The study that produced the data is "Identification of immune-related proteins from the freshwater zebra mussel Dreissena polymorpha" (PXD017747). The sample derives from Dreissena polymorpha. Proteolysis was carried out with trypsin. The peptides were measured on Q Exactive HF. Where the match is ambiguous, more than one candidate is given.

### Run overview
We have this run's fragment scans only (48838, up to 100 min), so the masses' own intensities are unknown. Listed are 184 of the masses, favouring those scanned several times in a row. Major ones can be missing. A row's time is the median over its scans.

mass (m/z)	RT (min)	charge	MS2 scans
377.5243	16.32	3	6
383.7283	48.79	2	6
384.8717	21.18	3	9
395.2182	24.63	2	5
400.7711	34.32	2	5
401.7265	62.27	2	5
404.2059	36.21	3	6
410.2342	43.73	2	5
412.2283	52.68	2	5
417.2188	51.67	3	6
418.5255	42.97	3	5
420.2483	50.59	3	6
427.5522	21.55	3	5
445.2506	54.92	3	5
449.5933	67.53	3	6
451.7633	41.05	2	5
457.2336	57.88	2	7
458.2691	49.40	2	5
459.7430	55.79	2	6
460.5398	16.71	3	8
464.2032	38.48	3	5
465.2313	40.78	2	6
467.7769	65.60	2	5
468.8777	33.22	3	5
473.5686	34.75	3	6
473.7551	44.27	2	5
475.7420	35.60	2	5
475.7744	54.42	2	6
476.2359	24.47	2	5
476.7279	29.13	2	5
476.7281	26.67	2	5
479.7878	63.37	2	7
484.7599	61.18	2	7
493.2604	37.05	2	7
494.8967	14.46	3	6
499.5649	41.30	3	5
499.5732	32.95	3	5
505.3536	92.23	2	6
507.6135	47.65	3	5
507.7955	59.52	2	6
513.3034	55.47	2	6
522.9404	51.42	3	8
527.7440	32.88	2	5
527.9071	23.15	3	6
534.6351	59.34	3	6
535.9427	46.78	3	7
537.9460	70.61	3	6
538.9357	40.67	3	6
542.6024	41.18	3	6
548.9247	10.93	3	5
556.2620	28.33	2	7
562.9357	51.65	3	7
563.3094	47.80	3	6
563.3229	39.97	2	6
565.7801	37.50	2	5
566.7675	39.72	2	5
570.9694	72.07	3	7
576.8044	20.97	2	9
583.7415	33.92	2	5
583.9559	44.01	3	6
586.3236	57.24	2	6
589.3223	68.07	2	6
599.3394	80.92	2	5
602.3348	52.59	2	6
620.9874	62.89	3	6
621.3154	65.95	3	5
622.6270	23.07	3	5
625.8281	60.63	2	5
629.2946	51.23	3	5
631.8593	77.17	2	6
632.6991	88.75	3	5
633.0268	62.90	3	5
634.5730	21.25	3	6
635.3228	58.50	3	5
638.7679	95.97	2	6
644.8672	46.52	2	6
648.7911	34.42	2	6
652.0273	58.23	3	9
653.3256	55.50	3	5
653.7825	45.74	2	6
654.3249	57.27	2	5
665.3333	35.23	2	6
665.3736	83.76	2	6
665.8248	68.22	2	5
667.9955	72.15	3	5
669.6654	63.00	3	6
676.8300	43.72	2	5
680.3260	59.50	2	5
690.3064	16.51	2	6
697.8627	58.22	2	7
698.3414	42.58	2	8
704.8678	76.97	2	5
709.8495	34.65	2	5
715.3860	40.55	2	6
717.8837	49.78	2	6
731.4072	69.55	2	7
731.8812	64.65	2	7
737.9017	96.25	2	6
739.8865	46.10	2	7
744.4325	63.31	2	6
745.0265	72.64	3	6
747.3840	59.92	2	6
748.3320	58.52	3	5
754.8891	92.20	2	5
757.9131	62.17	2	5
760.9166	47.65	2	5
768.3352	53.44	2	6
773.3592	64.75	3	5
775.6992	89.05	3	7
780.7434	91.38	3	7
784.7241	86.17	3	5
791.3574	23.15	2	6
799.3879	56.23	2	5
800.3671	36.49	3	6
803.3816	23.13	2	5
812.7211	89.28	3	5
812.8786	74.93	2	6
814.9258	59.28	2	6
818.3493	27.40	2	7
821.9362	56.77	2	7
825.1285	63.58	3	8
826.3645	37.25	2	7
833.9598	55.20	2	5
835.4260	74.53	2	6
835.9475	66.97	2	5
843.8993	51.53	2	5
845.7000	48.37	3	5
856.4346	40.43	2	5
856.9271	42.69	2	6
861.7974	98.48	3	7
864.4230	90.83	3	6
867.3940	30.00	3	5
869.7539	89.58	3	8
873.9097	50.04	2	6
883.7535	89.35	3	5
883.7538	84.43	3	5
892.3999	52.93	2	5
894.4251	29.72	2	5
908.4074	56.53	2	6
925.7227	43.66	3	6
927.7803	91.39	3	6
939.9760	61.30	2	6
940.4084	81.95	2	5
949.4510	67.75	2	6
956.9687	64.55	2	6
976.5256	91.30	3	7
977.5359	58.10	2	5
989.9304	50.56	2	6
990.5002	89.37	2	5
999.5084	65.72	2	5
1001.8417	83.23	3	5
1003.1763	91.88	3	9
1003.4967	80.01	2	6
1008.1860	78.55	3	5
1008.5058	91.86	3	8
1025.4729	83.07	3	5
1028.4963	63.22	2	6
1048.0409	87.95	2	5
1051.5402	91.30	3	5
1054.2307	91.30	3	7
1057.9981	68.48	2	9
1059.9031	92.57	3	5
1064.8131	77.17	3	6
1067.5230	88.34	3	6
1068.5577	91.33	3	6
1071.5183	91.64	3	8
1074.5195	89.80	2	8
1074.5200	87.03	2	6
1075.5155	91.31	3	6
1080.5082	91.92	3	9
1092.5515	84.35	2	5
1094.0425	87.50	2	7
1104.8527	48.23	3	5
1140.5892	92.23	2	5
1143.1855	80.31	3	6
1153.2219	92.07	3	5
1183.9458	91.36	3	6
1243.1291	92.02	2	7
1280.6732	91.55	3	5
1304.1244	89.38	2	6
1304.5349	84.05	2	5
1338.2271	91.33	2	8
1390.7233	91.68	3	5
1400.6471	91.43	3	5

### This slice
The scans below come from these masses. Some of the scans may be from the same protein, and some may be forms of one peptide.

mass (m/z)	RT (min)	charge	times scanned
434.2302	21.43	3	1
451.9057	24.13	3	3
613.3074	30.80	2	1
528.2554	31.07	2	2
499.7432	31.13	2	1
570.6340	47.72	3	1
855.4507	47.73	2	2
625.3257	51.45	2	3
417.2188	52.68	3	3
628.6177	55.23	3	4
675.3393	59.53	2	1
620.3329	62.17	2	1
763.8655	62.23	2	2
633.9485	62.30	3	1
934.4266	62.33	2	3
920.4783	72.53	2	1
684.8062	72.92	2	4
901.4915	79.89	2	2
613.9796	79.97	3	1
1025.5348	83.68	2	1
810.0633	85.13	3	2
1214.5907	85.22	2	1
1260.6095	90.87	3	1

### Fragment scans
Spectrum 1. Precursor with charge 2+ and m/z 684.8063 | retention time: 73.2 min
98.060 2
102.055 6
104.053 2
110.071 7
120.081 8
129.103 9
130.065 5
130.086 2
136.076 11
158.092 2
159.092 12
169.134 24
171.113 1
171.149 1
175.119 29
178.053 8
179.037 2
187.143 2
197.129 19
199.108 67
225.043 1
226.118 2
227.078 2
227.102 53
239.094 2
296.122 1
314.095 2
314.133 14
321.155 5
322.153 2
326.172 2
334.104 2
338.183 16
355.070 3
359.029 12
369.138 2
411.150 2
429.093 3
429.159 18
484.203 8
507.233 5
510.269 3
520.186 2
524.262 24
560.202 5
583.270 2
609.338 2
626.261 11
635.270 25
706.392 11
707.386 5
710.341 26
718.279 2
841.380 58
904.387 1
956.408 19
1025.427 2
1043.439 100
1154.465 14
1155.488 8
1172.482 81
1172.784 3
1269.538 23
First choice: VPESDMWWYR
How sure: 99%
Also possible: none
Ion assignments: y1 (175.119), y2 (338.183), y3 (524.262), y4 (710.341), y5 (841.380), y6 (956.408), y7 (1043.439), y8 (1172.482), y9 (1269.538), y9++ (635.270), b2 (197.129), b3 (326.172), y1-NH3 (158.092), y2-NH3 (321.155), y3-NH3 (507.233), y7-H2O (1025.427), y8-H2O (1154.465), y9-H2O++ (626.261), a2 (169.134), int PE-CO (199.108), int PE (227.102), int PES-H2O (296.122), int PES (314.133), int PESD (429.159), int SDMW (520.186), int PESDM (560.202), E immonium (102.055), M immonium (104.053), Y immonium (136.076), W immonium (159.092)

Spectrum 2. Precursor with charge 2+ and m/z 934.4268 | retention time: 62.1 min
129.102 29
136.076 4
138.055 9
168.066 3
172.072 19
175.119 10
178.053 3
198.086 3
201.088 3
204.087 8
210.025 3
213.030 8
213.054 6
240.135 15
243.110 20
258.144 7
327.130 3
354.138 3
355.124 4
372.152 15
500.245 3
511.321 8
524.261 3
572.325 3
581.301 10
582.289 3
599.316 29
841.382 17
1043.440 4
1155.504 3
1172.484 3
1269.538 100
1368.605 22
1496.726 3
Against scan 1, this peptide measures about 499.24 Da heavier. The peaks in common include that scan's y1, y3, y5, y7, y8 and y9.
First choice: GNAEKVPESDMWWYR
How sure: 99%
Also possible: none
Ion assignments: y1 (175.119), y3 (524.261), y5 (841.382), y7 (1043.440), y8 (1172.484), y9 (1269.538), y10 (1368.605), b2 (172.072), b3 (243.110), b4 (372.152), b5 (500.245), b6 (599.316), b4-H2O (354.138), b4-NH3 (355.124), b6-H2O (581.301), b6-NH3 (582.289), int AE (201.088), int EK-H2O (240.135), int EK (258.144), Y immonium (136.076)

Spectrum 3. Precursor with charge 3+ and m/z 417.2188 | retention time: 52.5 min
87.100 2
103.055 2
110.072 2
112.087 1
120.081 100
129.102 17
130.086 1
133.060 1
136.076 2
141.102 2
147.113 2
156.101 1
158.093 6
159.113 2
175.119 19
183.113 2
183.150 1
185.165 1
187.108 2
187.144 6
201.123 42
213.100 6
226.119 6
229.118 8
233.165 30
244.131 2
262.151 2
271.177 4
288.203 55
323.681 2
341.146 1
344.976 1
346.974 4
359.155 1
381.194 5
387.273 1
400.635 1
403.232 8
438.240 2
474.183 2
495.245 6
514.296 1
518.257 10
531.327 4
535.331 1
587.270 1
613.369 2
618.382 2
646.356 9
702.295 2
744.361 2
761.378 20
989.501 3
First choice: FIDIDKDDLR
How sure: 99%
Also possible: none
Ion assignments: y1 (175.119), y2 (288.203), y3 (403.232), y4 (518.257), y5 (646.356), y5++ (323.681), y6 (761.378), y6++ (381.194), y8 (989.501), y8++ (495.245), y1-NH3 (158.093), y2-NH3 (271.177), y6-NH3 (744.361), a2 (233.165), int ID-CO (201.123), int ID (229.118), int DK (244.131), int DKD (359.155), int DKDD (474.183), R-NH3 immonium (112.087), F immonium (120.081)

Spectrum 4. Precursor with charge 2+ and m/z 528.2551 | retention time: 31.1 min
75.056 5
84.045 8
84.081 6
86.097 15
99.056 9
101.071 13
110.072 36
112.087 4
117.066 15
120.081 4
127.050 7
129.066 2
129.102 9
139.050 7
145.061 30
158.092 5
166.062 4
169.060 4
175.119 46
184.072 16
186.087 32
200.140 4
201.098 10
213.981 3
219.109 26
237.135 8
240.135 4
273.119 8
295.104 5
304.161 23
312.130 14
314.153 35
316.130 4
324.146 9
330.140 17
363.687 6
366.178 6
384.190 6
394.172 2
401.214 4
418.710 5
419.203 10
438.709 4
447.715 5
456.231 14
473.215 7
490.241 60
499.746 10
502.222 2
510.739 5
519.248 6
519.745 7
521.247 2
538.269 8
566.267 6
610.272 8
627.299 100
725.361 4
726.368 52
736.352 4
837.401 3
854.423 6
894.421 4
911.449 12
First choice: GSGQVHWER
How sure: 99%
Also possible: none
Ion assignments: y1 (175.119), y2 (304.161), y3 (490.241), y4 (627.299), y4++ (314.153), y5 (726.368), y5++ (363.687), y6 (854.423), y7 (911.449), y7++ (456.231), y8++ (499.746), b2 (145.061), b4 (330.140), b6 (566.267), y1-NH3 (158.092), y3-NH3 (473.215), y4-NH3 (610.272), y6-NH3 (837.401), y6-H2O++ (418.710), y6-NH3++ (419.203), y7-NH3 (894.421), y7-NH3++ (447.715), b2-H2O (127.050), b3-H2O (184.072), b4-H2O (312.130), a2 (117.066), a6 (538.269), p-H2O++ (519.248), p-NH3++ (519.745), int GQ (186.087), int VH (237.135), int SGQ (273.119), int WE (316.130), int HW (324.146), E-H2O immonium (84.045), Q immonium (101.071), H immonium (110.072), R-NH3 immonium (112.087)

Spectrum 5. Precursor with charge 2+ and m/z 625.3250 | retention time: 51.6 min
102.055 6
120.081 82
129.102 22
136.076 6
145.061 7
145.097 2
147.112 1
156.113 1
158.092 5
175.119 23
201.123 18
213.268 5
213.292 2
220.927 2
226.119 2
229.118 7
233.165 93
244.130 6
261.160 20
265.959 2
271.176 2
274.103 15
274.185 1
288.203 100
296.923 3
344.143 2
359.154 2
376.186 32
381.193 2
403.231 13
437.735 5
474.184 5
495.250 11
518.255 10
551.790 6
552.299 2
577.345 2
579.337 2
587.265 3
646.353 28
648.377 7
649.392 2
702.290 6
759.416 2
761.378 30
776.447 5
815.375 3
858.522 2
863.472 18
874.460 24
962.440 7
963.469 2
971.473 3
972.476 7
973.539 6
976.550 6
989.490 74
The same neutral mass as scan 3, in a different charge state. The peaks in common include that scan's y2, y3, y4, y5, y6, y6++, y8 and y8++.
First choice: FIDIDKDDLR
How sure: 99%
Also possible: none
Ion assignments: y1 (175.119), y2 (288.203), y3 (403.231), y4 (518.255), y5 (646.353), y6 (761.378), y6++ (381.193), y7 (874.460), y7++ (437.735), y8 (989.490), y8++ (495.250), y9++ (551.790), b2 (261.160), b3 (376.186), b8 (962.440), y1-NH3 (158.092), y2-NH3 (271.176), y8-H2O (971.473), a2 (233.165), int ID-CO (201.123), int ID (229.118), int DK (244.130), int DID (344.143), int DKD (359.154), int DKDD (474.184), F immonium (120.081)

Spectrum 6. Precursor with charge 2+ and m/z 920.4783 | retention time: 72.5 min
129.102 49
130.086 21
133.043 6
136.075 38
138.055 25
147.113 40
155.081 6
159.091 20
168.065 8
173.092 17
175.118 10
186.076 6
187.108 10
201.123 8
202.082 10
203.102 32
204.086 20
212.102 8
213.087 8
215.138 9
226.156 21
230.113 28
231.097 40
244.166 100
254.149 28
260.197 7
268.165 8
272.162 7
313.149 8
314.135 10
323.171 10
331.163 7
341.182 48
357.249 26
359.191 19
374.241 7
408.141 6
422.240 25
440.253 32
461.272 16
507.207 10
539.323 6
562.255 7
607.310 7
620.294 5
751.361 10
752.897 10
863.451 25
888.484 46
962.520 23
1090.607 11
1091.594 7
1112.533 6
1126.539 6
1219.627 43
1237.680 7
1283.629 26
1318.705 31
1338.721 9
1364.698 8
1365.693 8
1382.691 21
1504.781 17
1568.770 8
First choice: ATVSVVGDIM[Oxidation]GPTLSNLK with a sodium ion in place of a proton (+21.982 Da) (unlocalised)
How sure: 90%
Also possible: none
Ion assignments: y1 (147.113), y2 (260.197), y3 (374.241), y4 (461.272), y12 (1283.629), y13 (1382.691), b2 (173.092), b3 (272.162), b4 (359.191), b8 (751.361), y1-H2O (129.102), y1-NH3 (130.086), y12-CH4SO (1219.627), y13-CH4SO (1318.705), y13-H2O (1364.698), b2-H2O (155.081), b3-H2O (254.149), b4-H2O (341.182), b5-H2O (440.253), b6-H2O (539.323), a3 (244.166), p-CH4SO++ (888.484), y13-H2O isotope (1365.693)

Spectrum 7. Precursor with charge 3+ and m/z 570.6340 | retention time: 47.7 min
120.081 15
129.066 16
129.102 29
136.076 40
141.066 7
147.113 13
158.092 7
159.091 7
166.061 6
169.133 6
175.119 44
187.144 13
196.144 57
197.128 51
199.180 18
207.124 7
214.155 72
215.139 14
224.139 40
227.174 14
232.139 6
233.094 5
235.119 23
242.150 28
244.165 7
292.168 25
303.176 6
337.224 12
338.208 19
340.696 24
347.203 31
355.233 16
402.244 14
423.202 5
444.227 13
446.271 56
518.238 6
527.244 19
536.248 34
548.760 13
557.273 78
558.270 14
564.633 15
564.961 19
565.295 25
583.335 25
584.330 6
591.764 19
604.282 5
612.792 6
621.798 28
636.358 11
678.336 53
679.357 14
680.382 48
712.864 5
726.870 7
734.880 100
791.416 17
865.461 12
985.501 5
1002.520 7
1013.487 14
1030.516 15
First choice: QLLIEPEGQPHVATR + a sodium ion in place of a proton (+21.982 Da) (site open)
How sure: 90%
Also possible: none
Ion assignments: y1 (175.119), y3 (347.203), y4 (446.271), y5 (583.335), y5++ (292.168), y6 (680.382), y6++ (340.696), y8 (865.461), y10++ (557.273), y11++ (621.798), y12++ (678.336), y13++ (734.880), y14++ (791.416), b2 (242.150), b3 (355.233), b9 (1030.516), y1-NH3 (158.092), y10-NH3++ (548.760), y11-H2O++ (612.792), b2-H2O (224.139), b3-H2O (337.224), b3-NH3 (338.208), b9-NH3 (1013.487), a2 (214.155), a9 (1002.520), p-H2O+++ (564.633), p-NH3+++ (564.961), int LL-CO (199.180), int PH-CO (207.124), int LL (227.174), int PH (235.119), p-NH3+++ isotope (565.295)

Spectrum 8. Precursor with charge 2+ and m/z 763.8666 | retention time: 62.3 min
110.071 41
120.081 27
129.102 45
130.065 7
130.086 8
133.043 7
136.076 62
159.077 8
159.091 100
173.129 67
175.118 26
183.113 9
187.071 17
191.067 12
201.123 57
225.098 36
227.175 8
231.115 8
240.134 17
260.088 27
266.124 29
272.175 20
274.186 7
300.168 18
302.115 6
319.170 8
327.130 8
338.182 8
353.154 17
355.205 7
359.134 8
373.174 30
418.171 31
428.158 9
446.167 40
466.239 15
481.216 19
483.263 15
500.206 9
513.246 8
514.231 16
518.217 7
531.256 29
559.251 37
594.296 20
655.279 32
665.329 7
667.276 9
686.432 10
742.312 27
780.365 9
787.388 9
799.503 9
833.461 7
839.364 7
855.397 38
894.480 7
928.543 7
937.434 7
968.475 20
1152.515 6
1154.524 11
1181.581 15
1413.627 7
First choice: ISGDWILSHQQADG
How sure: 99%
Also possible: none
Ion assignments: y2 (191.067), y5 (518.217), y6 (655.279), y7 (742.312), y8 (855.397), y9 (968.475), y13 (1413.627), b2 (201.123), b4 (373.174), b5 (559.251), y5-H2O (500.206), b2-H2O (183.113), b3-H2O (240.134), a2 (173.129), a5 (531.256), int AD-CO (159.077), int AD (187.071), int SH (225.098), int IL (227.175), int SGD (260.088), int HQ (266.124), int WI-CO (272.175), int WI (300.168), int DW (302.115), int LSH (338.182), int SHQ (353.154), int GDW (359.134), int SGDW (446.167), int LSHQ (466.239), int SHQQ (481.216), H immonium (110.071), W immonium (159.091)

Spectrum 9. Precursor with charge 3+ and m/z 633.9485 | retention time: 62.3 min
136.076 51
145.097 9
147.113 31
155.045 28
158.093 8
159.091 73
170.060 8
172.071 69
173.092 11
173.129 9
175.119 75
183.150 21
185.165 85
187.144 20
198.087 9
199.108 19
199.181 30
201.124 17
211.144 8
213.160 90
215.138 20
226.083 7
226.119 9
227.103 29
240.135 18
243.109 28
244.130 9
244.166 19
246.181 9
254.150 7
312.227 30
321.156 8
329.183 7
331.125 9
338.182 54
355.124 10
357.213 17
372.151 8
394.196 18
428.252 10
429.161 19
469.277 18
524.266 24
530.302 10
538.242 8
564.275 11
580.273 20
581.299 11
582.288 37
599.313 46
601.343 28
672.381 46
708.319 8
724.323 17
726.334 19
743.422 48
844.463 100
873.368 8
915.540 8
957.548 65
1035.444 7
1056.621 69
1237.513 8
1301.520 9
Against scan 2, the neutral mass is about 31.98 Da heavier. Shared peaks include scan 2's b2, b3, b4, b6, y1 and y3. Moved by the same mass: that scan's y5 to 873.368, y9 to 1301.520.
First choice: GNAEKVPESDM[Oxidation]W[Oxidation]WYR
How sure: 70%
Also possible: something else [30%]
Ion assignments: y1 (175.119), y2 (338.182), y3 (524.266), y4 (726.334), y5 (873.368), y9 (1301.520), b2 (172.071), b3 (243.109), b4 (372.151), b6 (599.313), y1-NH3 (158.093), y2-NH3 (321.156), b2-NH3 (155.045), b3-NH3 (226.083), b4-NH3 (355.124), b6-H2O (581.299), b6-NH3 (582.288), int AEK (329.183), int EKV (357.213), int AEKV (428.252), int PESD (429.161), Y immonium (136.076), W immonium (159.091)

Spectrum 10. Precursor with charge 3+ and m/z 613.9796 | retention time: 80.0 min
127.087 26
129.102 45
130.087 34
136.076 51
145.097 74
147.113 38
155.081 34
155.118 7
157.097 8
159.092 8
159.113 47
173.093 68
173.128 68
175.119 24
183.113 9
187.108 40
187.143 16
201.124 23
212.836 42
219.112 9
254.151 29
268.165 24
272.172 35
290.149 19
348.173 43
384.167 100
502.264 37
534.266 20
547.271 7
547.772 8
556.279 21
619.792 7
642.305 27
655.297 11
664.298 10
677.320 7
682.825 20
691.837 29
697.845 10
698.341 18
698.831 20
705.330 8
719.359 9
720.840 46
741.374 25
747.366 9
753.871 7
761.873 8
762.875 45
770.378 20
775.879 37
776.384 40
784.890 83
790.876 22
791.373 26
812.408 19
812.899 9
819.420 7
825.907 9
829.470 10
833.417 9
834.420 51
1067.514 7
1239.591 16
First choice: ATVSVVGDIMGPTLSNLK with a calcium ion in place of two protons (+37.947 Da); the site is not settled
How sure: 40%
Also possible: something else [60%]
Ion assignments: y1 (147.113), y12++ (642.305), y13++ (691.837), y14++ (741.374), y15++ (784.890), y16++ (834.420), b2 (173.093), y1-H2O (129.102), y1-NH3 (130.087), y15-H2O++ (775.879), y16-NH3++ (825.907), b2-H2O (155.081), b3-H2O (254.151), a2 (145.097), y15-H2O++ isotope (776.384)

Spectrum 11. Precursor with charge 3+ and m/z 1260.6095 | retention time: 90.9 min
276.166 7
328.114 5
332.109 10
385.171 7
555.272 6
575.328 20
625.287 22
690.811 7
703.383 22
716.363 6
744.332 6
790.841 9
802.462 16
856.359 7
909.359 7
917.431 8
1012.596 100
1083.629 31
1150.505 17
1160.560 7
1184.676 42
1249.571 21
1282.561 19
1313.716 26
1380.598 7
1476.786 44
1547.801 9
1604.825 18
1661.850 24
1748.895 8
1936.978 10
First choice: APSAEVEMTAYVMMSMLTSSGGAYETAPIVQWLTR selected as M+1
How sure: 90%
Also possible: none
Ion assignments: y2 (276.166), y4 (575.328), y5 (703.383), y6 (802.462), y8 (1012.596), y9 (1083.629), y10 (1184.676), y11 (1313.716), y12 (1476.786), y13 (1547.801), y14 (1604.825), y15 (1661.850), y16 (1748.895), y18 (1936.978), b6 (555.272), b11 (1150.505), b12 (1249.571), b13 (1380.598), int PSAE (385.171)

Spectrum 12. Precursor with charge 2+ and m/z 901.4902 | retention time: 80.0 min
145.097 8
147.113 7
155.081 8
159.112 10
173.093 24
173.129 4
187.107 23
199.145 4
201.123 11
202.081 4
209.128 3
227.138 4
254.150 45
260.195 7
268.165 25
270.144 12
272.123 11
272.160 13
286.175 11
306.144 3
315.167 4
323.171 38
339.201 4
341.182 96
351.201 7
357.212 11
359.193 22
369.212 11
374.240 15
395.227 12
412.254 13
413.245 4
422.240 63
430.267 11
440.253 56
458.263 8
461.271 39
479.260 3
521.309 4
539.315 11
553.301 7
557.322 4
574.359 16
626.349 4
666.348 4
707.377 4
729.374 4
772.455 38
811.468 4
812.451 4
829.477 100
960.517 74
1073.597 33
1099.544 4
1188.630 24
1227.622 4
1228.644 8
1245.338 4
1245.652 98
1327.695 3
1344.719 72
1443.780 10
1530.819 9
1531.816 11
Against scan 6, this peptide measures about 37.98 Da lighter. Recurring here: scan 6's b2, b3, b4, y1, y2, y3 and y4. Moved by the same mass: that scan's y12 to 1245.652, y13 to 1344.719.
First choice: ATVSVVGDIMGPTLSNLK
How sure: 99%
Also possible: none
Ion assignments: y1 (147.113), y2 (260.195), y3 (374.240), y4 (461.271), y5 (574.359), y7 (772.455), y8 (829.477), y9 (960.517), y10 (1073.597), y11 (1188.630), y12 (1245.652), y13 (1344.719), y14 (1443.780), y15 (1530.819), b2 (173.093), b3 (272.160), b4 (359.193), b5 (458.263), b6 (557.322), b8 (729.374), y3-NH3 (357.212), y8-H2O (811.468), y8-NH3 (812.451), y13-NH3 (1327.695), b2-H2O (155.081), b3-H2O (254.150), b4-H2O (341.182), b5-H2O (440.253), b6-H2O (539.315), a2 (145.097), a5 (430.267), int VS-CO (159.112), int TV-CO (173.129), int VS (187.107), int VV (199.145), int TV (201.123), int SN (202.081), int VSV-H2O (268.165), int VGD (272.123), int VSV (286.175), int LSN (315.167), int GPTL (369.212), int PTLSNL (626.349), y15 isotope (1531.816)

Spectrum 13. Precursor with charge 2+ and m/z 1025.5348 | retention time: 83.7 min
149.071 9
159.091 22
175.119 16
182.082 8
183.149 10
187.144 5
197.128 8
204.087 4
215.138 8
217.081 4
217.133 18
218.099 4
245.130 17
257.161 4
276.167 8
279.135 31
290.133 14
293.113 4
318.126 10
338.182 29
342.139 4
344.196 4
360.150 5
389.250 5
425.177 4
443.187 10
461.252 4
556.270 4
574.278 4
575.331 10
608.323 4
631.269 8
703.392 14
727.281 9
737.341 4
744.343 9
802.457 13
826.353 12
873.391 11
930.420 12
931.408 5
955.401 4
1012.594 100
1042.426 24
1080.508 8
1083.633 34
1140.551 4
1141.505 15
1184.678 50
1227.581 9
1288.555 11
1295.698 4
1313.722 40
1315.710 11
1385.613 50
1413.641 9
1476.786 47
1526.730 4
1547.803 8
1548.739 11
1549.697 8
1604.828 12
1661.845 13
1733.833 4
First choice: LTSSGGAYETAPIVQWLTR
How sure: 99%
Also possible: none
Ion assignments: y1 (175.119), y2 (276.167), y3 (389.250), y4 (575.331), y5 (703.392), y6 (802.457), y8 (1012.594), y9 (1083.633), y10 (1184.678), y11 (1313.722), y12 (1476.786), y14 (1604.828), b2 (215.138), b7 (574.278), b8 (737.341), y11-H2O (1295.698), b2-H2O (197.128), b7-H2O (556.270), a2 (187.144), int YE (293.113), W immonium (159.091)

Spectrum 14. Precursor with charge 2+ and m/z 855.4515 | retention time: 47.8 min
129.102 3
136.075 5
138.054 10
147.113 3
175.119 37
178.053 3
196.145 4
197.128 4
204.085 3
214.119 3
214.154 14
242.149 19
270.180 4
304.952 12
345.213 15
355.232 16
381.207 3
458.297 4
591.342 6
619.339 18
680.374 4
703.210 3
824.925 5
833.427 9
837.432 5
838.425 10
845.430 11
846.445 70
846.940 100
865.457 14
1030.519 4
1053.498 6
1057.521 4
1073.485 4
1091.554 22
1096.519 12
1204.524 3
First choice: QLLIEPEGQPHVATR and a sodium ion in place of a proton (+21.982 Da), position not fixed by the fragments
How sure: 40%
Also possible: something else [60%]
Ion assignments: y1 (175.119), y6 (680.374), y8 (865.457), y10 (1091.554), b2 (242.149), b3 (355.232), b5 (619.339), b7 (845.430), b9 (1030.519), a2 (214.154), a5 (591.342), p-H2O++ (846.445), p-NH3++ (846.940)

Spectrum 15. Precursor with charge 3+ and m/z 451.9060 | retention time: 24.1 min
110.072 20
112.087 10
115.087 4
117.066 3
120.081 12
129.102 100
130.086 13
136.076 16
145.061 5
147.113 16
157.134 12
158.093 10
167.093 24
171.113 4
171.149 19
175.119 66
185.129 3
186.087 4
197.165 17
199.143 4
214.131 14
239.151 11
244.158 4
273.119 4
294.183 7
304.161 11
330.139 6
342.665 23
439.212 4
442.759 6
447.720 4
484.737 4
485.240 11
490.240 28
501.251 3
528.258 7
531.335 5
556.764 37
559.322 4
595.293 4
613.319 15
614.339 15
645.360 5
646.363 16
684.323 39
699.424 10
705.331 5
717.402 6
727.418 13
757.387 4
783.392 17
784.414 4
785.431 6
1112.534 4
Against scan 4, the neutral mass is about 298.20 Da heavier. Shared peaks include scan 4's y1, y2 and y3.
First choice: KIGSGQVH[Carbamidomethyl]WER
How sure: 90%
Also possible: none
Ion assignments: y1 (175.119), y2 (304.161), y3 (490.240), y4 (684.323), y4++ (342.665), y5 (783.392), y7++ (484.737), y8++ (528.258), y9 (1112.534), y9++ (556.764), y10++ (613.319), y1-NH3 (158.093), y6-NH3++ (447.720), int SGQ (273.119), int GSGQ (330.139), H immonium (110.072), R-NH3 immonium (112.087)

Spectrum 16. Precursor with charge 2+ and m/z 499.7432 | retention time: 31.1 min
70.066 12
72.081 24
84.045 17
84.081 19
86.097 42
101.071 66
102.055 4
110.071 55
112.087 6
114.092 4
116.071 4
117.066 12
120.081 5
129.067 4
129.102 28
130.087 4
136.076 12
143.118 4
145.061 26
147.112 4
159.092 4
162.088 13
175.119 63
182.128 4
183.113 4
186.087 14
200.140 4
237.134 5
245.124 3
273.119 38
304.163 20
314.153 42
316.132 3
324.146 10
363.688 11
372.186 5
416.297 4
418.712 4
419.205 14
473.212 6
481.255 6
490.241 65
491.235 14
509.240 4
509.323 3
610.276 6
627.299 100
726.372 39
Compared with scan 4, this peptide measures about 57.02 Da lighter. Shared peaks include that scan's y1, y2, y3, y4, y4++, y5 and y5++. Moved by the same mass: scan 4's b4 to 273.119 (b3 here).
First choice: SGQVHWER
How sure: 99%
Also possible: none
Ion assignments: y1 (175.119), y2 (304.163), y3 (490.241), y4 (627.299), y4++ (314.153), y5 (726.372), y5++ (363.688), b2 (145.061), b3 (273.119), b4 (372.186), y3-NH3 (473.212), y4-NH3 (610.276), y6-H2O++ (418.712), y6-NH3++ (419.205), a2 (117.066), a3 (245.124), p-NH3++ (491.235), int GQ (186.087), int VH (237.134), int WE (316.132), int HW (324.146), V immonium (72.081), E-H2O immonium (84.045), Q immonium (101.071), E immonium (102.055), H immonium (110.071), R-NH3 immonium (112.087), W immonium (159.092)

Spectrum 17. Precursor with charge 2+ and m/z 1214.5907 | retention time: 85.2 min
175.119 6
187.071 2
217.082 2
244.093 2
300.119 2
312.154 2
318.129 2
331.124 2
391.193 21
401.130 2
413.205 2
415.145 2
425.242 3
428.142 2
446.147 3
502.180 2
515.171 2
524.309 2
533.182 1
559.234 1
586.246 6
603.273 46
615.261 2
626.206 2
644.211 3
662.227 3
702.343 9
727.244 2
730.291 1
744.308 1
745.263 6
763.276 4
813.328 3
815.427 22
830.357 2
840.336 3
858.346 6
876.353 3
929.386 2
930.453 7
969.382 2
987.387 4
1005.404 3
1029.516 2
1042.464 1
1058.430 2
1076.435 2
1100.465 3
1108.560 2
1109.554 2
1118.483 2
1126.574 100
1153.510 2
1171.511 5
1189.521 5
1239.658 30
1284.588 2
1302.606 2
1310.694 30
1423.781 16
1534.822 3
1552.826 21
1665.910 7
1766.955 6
First choice: GGESDSETIELALPVDLVPDSER
How sure: 99%
Also possible: none
Ion assignments: y1 (175.119), y3 (391.193), y5 (603.273), y6 (702.343), y7 (815.427), y8 (930.453), y9 (1029.516), y10 (1126.574), y11 (1239.658), y12 (1310.694), y13 (1423.781), y14 (1552.826), y15 (1665.910), y16 (1766.955), b3 (244.093), b4 (331.124), b5 (446.147), b6 (533.182), b7 (662.227), b8 (763.276), b9 (876.353), b10 (1005.404), b11 (1118.483), b12 (1189.521), b13 (1302.606), y5-NH3 (586.246), y10-H2O (1108.560), y10-NH3 (1109.554), y14-H2O (1534.822), b5-H2O (428.142), b6-H2O (515.171), b7-H2O (644.211), b8-H2O (745.263), b9-H2O (858.346), b10-H2O (987.387), b11-H2O (1100.465), b12-H2O (1171.511), b13-H2O (1284.588), int GE (187.071), int ES (217.082), int PDS (300.119), int PVD (312.154), int SET (318.129), int LPVD (425.242), int PVDLV (524.309)

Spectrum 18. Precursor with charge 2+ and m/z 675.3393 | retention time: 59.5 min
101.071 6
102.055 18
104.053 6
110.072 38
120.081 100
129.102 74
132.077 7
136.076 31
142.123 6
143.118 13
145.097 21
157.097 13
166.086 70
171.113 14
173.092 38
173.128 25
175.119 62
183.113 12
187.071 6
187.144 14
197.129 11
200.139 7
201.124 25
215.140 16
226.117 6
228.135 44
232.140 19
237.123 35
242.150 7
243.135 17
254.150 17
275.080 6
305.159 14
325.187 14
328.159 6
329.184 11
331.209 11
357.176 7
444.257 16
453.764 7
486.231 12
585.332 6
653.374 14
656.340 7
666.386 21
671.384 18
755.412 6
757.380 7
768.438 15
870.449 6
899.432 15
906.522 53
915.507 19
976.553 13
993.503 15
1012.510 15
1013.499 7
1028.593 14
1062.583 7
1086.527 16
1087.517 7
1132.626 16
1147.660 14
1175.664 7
First choice: GGLEGDNKAGLTAF
How sure: 80%
Also possible: something else [20%]
Ion assignments: y1 (166.086), y2 (237.123), y10 (993.503), b3 (228.135), b4 (357.176), b10 (899.432), b11 (1012.510), a3 (200.139), a4 (329.184), int AGL (242.150), E immonium (102.055), F immonium (120.081)

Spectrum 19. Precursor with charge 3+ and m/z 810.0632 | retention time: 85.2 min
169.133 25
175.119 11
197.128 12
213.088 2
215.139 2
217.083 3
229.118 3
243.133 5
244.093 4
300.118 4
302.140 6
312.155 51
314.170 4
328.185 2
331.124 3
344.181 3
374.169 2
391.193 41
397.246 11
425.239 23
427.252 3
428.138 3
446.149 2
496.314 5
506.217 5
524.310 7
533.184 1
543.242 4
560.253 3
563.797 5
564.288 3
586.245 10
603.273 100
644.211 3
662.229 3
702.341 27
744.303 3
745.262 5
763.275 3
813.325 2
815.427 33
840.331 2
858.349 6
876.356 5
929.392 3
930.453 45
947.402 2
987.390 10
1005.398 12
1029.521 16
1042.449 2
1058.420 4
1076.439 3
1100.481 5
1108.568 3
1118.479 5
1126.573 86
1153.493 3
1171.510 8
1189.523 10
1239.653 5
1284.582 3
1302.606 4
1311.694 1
Same neutral mass as scan 17, at another charge and at about the same time. The peaks in common include scan 17's y3, y5, y6, y7, y8, y9, y10 and y11.
First choice: GGESDSETIELALPVDLVPDSER
How sure: 99%
Also possible: none
Ion assignments: y1 (175.119), y3 (391.193), y4 (506.217), y5 (603.273), y5++ (302.140), y6 (702.341), y7 (815.427), y8 (930.453), y9 (1029.521), y10 (1126.573), y11 (1239.653), b3 (244.093), b4 (331.124), b5 (446.149), b6 (533.184), b7 (662.229), b8 (763.275), b9 (876.356), b10 (1005.398), b11 (1118.479), b12 (1189.523), b13 (1302.606), y3-NH3 (374.169), y5-NH3 (586.245), y10-H2O (1108.568), b5-H2O (428.138), b7-H2O (644.211), b8-H2O (745.262), b9-H2O (858.349), b10-H2O (987.390), b11-H2O (1100.481), b12-H2O (1171.510), int PV-CO (169.133), int PV (197.128), int PD (213.088), int TI (215.139), int ES (217.083), int DL (229.118), int IE (243.133), int PDS (300.118), int PVD (312.155), int ELA (314.170), int VDL (328.185), int ETI (344.181), int LPVD (425.239), int IELA (427.252), int PVDLV (524.310)

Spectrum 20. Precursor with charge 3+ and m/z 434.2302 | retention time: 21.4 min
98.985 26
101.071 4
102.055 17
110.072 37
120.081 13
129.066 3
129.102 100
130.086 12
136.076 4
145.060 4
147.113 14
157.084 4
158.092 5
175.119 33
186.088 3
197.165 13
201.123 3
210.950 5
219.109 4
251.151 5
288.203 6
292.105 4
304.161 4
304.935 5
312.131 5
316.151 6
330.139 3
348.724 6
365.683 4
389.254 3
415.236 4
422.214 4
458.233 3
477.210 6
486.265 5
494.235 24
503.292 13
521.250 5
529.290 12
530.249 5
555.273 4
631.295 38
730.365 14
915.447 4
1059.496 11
Compared with scan 15, the neutral mass is about 53.03 Da lighter. The peaks in common include scan 15's y1 and y2. Moved by the same mass, divided by the ion's charge: scan 15's y4 to 631.295, y4++ to 316.151, y5 to 730.365, y9 to 1059.496, y9++ to 530.249.
First choice: KIGSGQVHW[Trp->Kynurenin]ER
How sure: 90%
Also possible: none
Ion assignments: y1 (175.119), y2 (304.161), y3 (494.235), y4 (631.295), y4++ (316.151), y5 (730.365), y5++ (365.683), y7 (915.447), y9 (1059.496), y9++ (530.249), y1-NH3 (158.092), y3-NH3 (477.210), y9-H2O++ (521.250), b10-NH3++ (555.273), int GS (145.060), int GQ (186.088), int GSGQ (330.139), int GQVH (422.214), Q immonium (101.071), E immonium (102.055), H immonium (110.072)

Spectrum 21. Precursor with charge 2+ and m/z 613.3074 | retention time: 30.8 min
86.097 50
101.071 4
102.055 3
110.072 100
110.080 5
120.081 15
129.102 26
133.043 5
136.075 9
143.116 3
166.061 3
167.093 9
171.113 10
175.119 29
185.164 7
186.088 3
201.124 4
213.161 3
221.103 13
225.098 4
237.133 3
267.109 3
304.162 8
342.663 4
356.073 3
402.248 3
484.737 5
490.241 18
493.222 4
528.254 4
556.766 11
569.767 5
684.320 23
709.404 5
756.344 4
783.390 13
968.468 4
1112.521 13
Relative to scan 15, this peptide measures about 128.10 Da lighter. Shared peaks include scan 15's y2, y3, y4, y5, y7++, y8++, y9 and y9++.
First choice: IGSGQVH[Carbamidomethyl]WER
How sure: 90%
Also possible: none
Ion assignments: y1 (175.119), y2 (304.162), y3 (490.241), y4 (684.320), y5 (783.390), y7 (968.468), y7++ (484.737), y8++ (528.254), y9 (1112.521), y9++ (556.766), b2 (171.113), a2 (143.116), int GQ (186.088), L/I immonium (86.097), Q immonium (101.071), E immonium (102.055), H immonium (110.072)

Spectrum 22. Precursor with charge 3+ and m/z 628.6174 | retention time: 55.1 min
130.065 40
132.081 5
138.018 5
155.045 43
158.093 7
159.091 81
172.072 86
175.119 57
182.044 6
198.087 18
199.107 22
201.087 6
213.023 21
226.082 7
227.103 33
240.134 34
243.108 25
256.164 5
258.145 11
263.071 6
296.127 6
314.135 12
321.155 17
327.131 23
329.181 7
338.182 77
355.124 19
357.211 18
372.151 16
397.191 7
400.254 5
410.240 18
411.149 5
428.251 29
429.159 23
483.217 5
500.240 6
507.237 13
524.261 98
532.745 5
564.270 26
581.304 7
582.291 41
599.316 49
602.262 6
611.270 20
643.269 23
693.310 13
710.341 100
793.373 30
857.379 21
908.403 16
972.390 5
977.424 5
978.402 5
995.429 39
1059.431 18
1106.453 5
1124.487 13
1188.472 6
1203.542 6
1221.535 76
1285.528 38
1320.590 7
Relative to scan 2, this peptide measures about 15.99 Da heavier. Shared peaks include scan 2's b2, b3, b4, b5, b6, y1 and y3. Moved by the same mass: that scan's y5 to 857.379, y7 to 1059.431, y8 to 1188.472, y9 to 1285.528.
First choice: GNAEKVPESDM[Oxidation]WWYR
How sure: 99%
Also possible: none
Ion assignments: y1 (175.119), y2 (338.182), y3 (524.261), y4 (710.341), y5 (857.379), y6 (972.390), y7 (1059.431), y8 (1188.472), y9 (1285.528), y9++ (643.269), b2 (172.072), b3 (243.108), b4 (372.151), b5 (500.240), b6 (599.316), y1-NH3 (158.093), y2-NH3 (321.155), y3-NH3 (507.237), y4-NH3 (693.310), y5-CH4SO (793.373), y6-CH4SO (908.403), y7-CH4SO (995.429), y9-CH4SO (1221.535), y9-CH4SO++ (611.270), y10-CH4SO (1320.590), b2-NH3 (155.045), b3-NH3 (226.082), b4-NH3 (355.124), b5-NH3 (483.217), b6-H2O (581.304), b6-NH3 (582.291), int PE-CO (199.107), int AE (201.087), int PE (227.103), int EK-H2O (240.134), int EK (258.145), int DM[Oxidation] (263.071), int PES (314.135), int AEK (329.181), int EKV (357.211), int AEKV (428.251), int PESD (429.159), W immonium (159.091)

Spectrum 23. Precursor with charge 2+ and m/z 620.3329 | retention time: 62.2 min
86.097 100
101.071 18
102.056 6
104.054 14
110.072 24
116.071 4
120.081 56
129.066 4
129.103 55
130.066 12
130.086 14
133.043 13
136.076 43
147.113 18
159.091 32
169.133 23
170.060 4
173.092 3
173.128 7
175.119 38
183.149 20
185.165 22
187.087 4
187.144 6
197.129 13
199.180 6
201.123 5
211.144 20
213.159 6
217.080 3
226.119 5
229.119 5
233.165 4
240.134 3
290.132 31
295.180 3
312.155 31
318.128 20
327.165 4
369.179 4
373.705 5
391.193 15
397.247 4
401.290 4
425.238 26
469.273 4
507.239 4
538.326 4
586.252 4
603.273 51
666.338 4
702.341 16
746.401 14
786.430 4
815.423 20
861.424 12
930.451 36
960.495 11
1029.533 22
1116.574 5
Relative to scan 17, this peptide measures about 1188.52 Da lighter. The peaks in common include scan 17's y1, y3, y5, y6, y7 and y8.
First choice: LPVDLVPDSER
How sure: 99%
Also possible: none
Ion assignments: y1 (175.119), y3 (391.193), y5 (603.273), y6 (702.341), y7 (815.423), y8 (930.451), b2 (211.144), b4 (425.238), b5 (538.326), a2 (183.149), a4 (397.247), int PVD (312.155), L/I immonium (86.097), E immonium (102.056)

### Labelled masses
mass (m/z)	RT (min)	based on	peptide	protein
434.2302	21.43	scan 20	KIGSGQVHW[Trp->Kynurenin]ER	Alpha-2-macroglobulin (A0A9D4K7I7)
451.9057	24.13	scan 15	KIGSGQVH[Carbamidomethyl]WER	Alpha-2-macroglobulin (A0A9D4K7I7)
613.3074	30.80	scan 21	IGSGQVH[Carbamidomethyl]WER	Alpha-2-macroglobulin (A0A9D4K7I7)
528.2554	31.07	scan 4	GSGQVHWER	Alpha-2-macroglobulin (A0A9D4K7I7)
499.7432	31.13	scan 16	SGQVHWER	Alpha-2-macroglobulin (A0A9D4K7I7)
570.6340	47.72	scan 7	QLLIEPEGQPHVATR with a sodium ion in place of a proton (+21.982 Da); the site is not settled	Alpha-2-macroglobulin (A0A9D4K7I7)
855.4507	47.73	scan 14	QLLIEPEGQPHVATR plus a sodium ion in place of a proton (+21.982 Da), site not determined (only a guess)	Alpha-2-macroglobulin (A0A9D4K7I7), if the peptide is right
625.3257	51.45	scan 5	FIDIDKDDLR	Alpha-2-macroglobulin (A0A9D4K7I7)
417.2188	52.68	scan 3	FIDIDKDDLR	Alpha-2-macroglobulin (A0A9D4K7I7)
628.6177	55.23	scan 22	GNAEKVPESDM[Oxidation]WWYR	Alpha-2-macroglobulin (A0A9D4K7I7)
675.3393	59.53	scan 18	GGLEGDNKAGLTAF (uncertain)	Alpha-2-macroglobulin (A0A9D4K7I7), if the peptide is right
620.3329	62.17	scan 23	LPVDLVPDSER	Alpha-2-macroglobulin (A0A9D4K7I7)
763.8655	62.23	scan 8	ISGDWILSHQQADG	Alpha-2-macroglobulin (A0A9D4K7I7)
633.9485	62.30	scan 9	GNAEKVPESDM[Oxidation]W[Oxidation]WYR (uncertain)	Alpha-2-macroglobulin (A0A9D4K7I7), if the peptide is right
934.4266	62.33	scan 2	GNAEKVPESDMWWYR	Alpha-2-macroglobulin (A0A9D4K7I7)
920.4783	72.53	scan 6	ATVSVVGDIM[Oxidation]GPTLSNLK, carrying a sodium ion in place of a proton (+21.982 Da) at an undetermined site	Alpha-2-macroglobulin (A0A9D4K7I7)
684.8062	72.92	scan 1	VPESDMWWYR	Alpha-2-macroglobulin (A0A9D4K7I7)
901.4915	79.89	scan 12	ATVSVVGDIMGPTLSNLK	Alpha-2-macroglobulin (A0A9D4K7I7)
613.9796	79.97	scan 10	ATVSVVGDIMGPTLSNLK plus a calcium ion in place of two protons (+37.947 Da), site not determined (only a guess)	Alpha-2-macroglobulin (A0A9D4K7I7), if the peptide is right
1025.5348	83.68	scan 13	LTSSGGAYETAPIVQWLTR	Alpha-2-macroglobulin (A0A9D4K7I7)
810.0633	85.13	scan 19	GGESDSETIELALPVDLVPDSER	Alpha-2-macroglobulin (A0A9D4K7I7)
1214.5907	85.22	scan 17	GGESDSETIELALPVDLVPDSER	Alpha-2-macroglobulin (A0A9D4K7I7)
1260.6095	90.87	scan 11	APSAEVEMTAYVMMSMLTSSGGAYETAPIVQWLTR selected as M+1	Alpha-2-macroglobulin (A0A9D4K7I7)

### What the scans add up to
- Scans 1, 2, 3, 4, 5, 6, 7, 8, 11, 12, 13, 15, 16, 17, 19, 20, 21, 22 and 23: 14 peptides of Alpha-2-macroglobulin (DPMN_107739, A0A9D4K7I7). These scans cover residues 1046-1060, 1068-1108, 1201-1224 and 1319-1379 of its 1786 residues. Scans 9, 10, 14 and 18 may belong here too.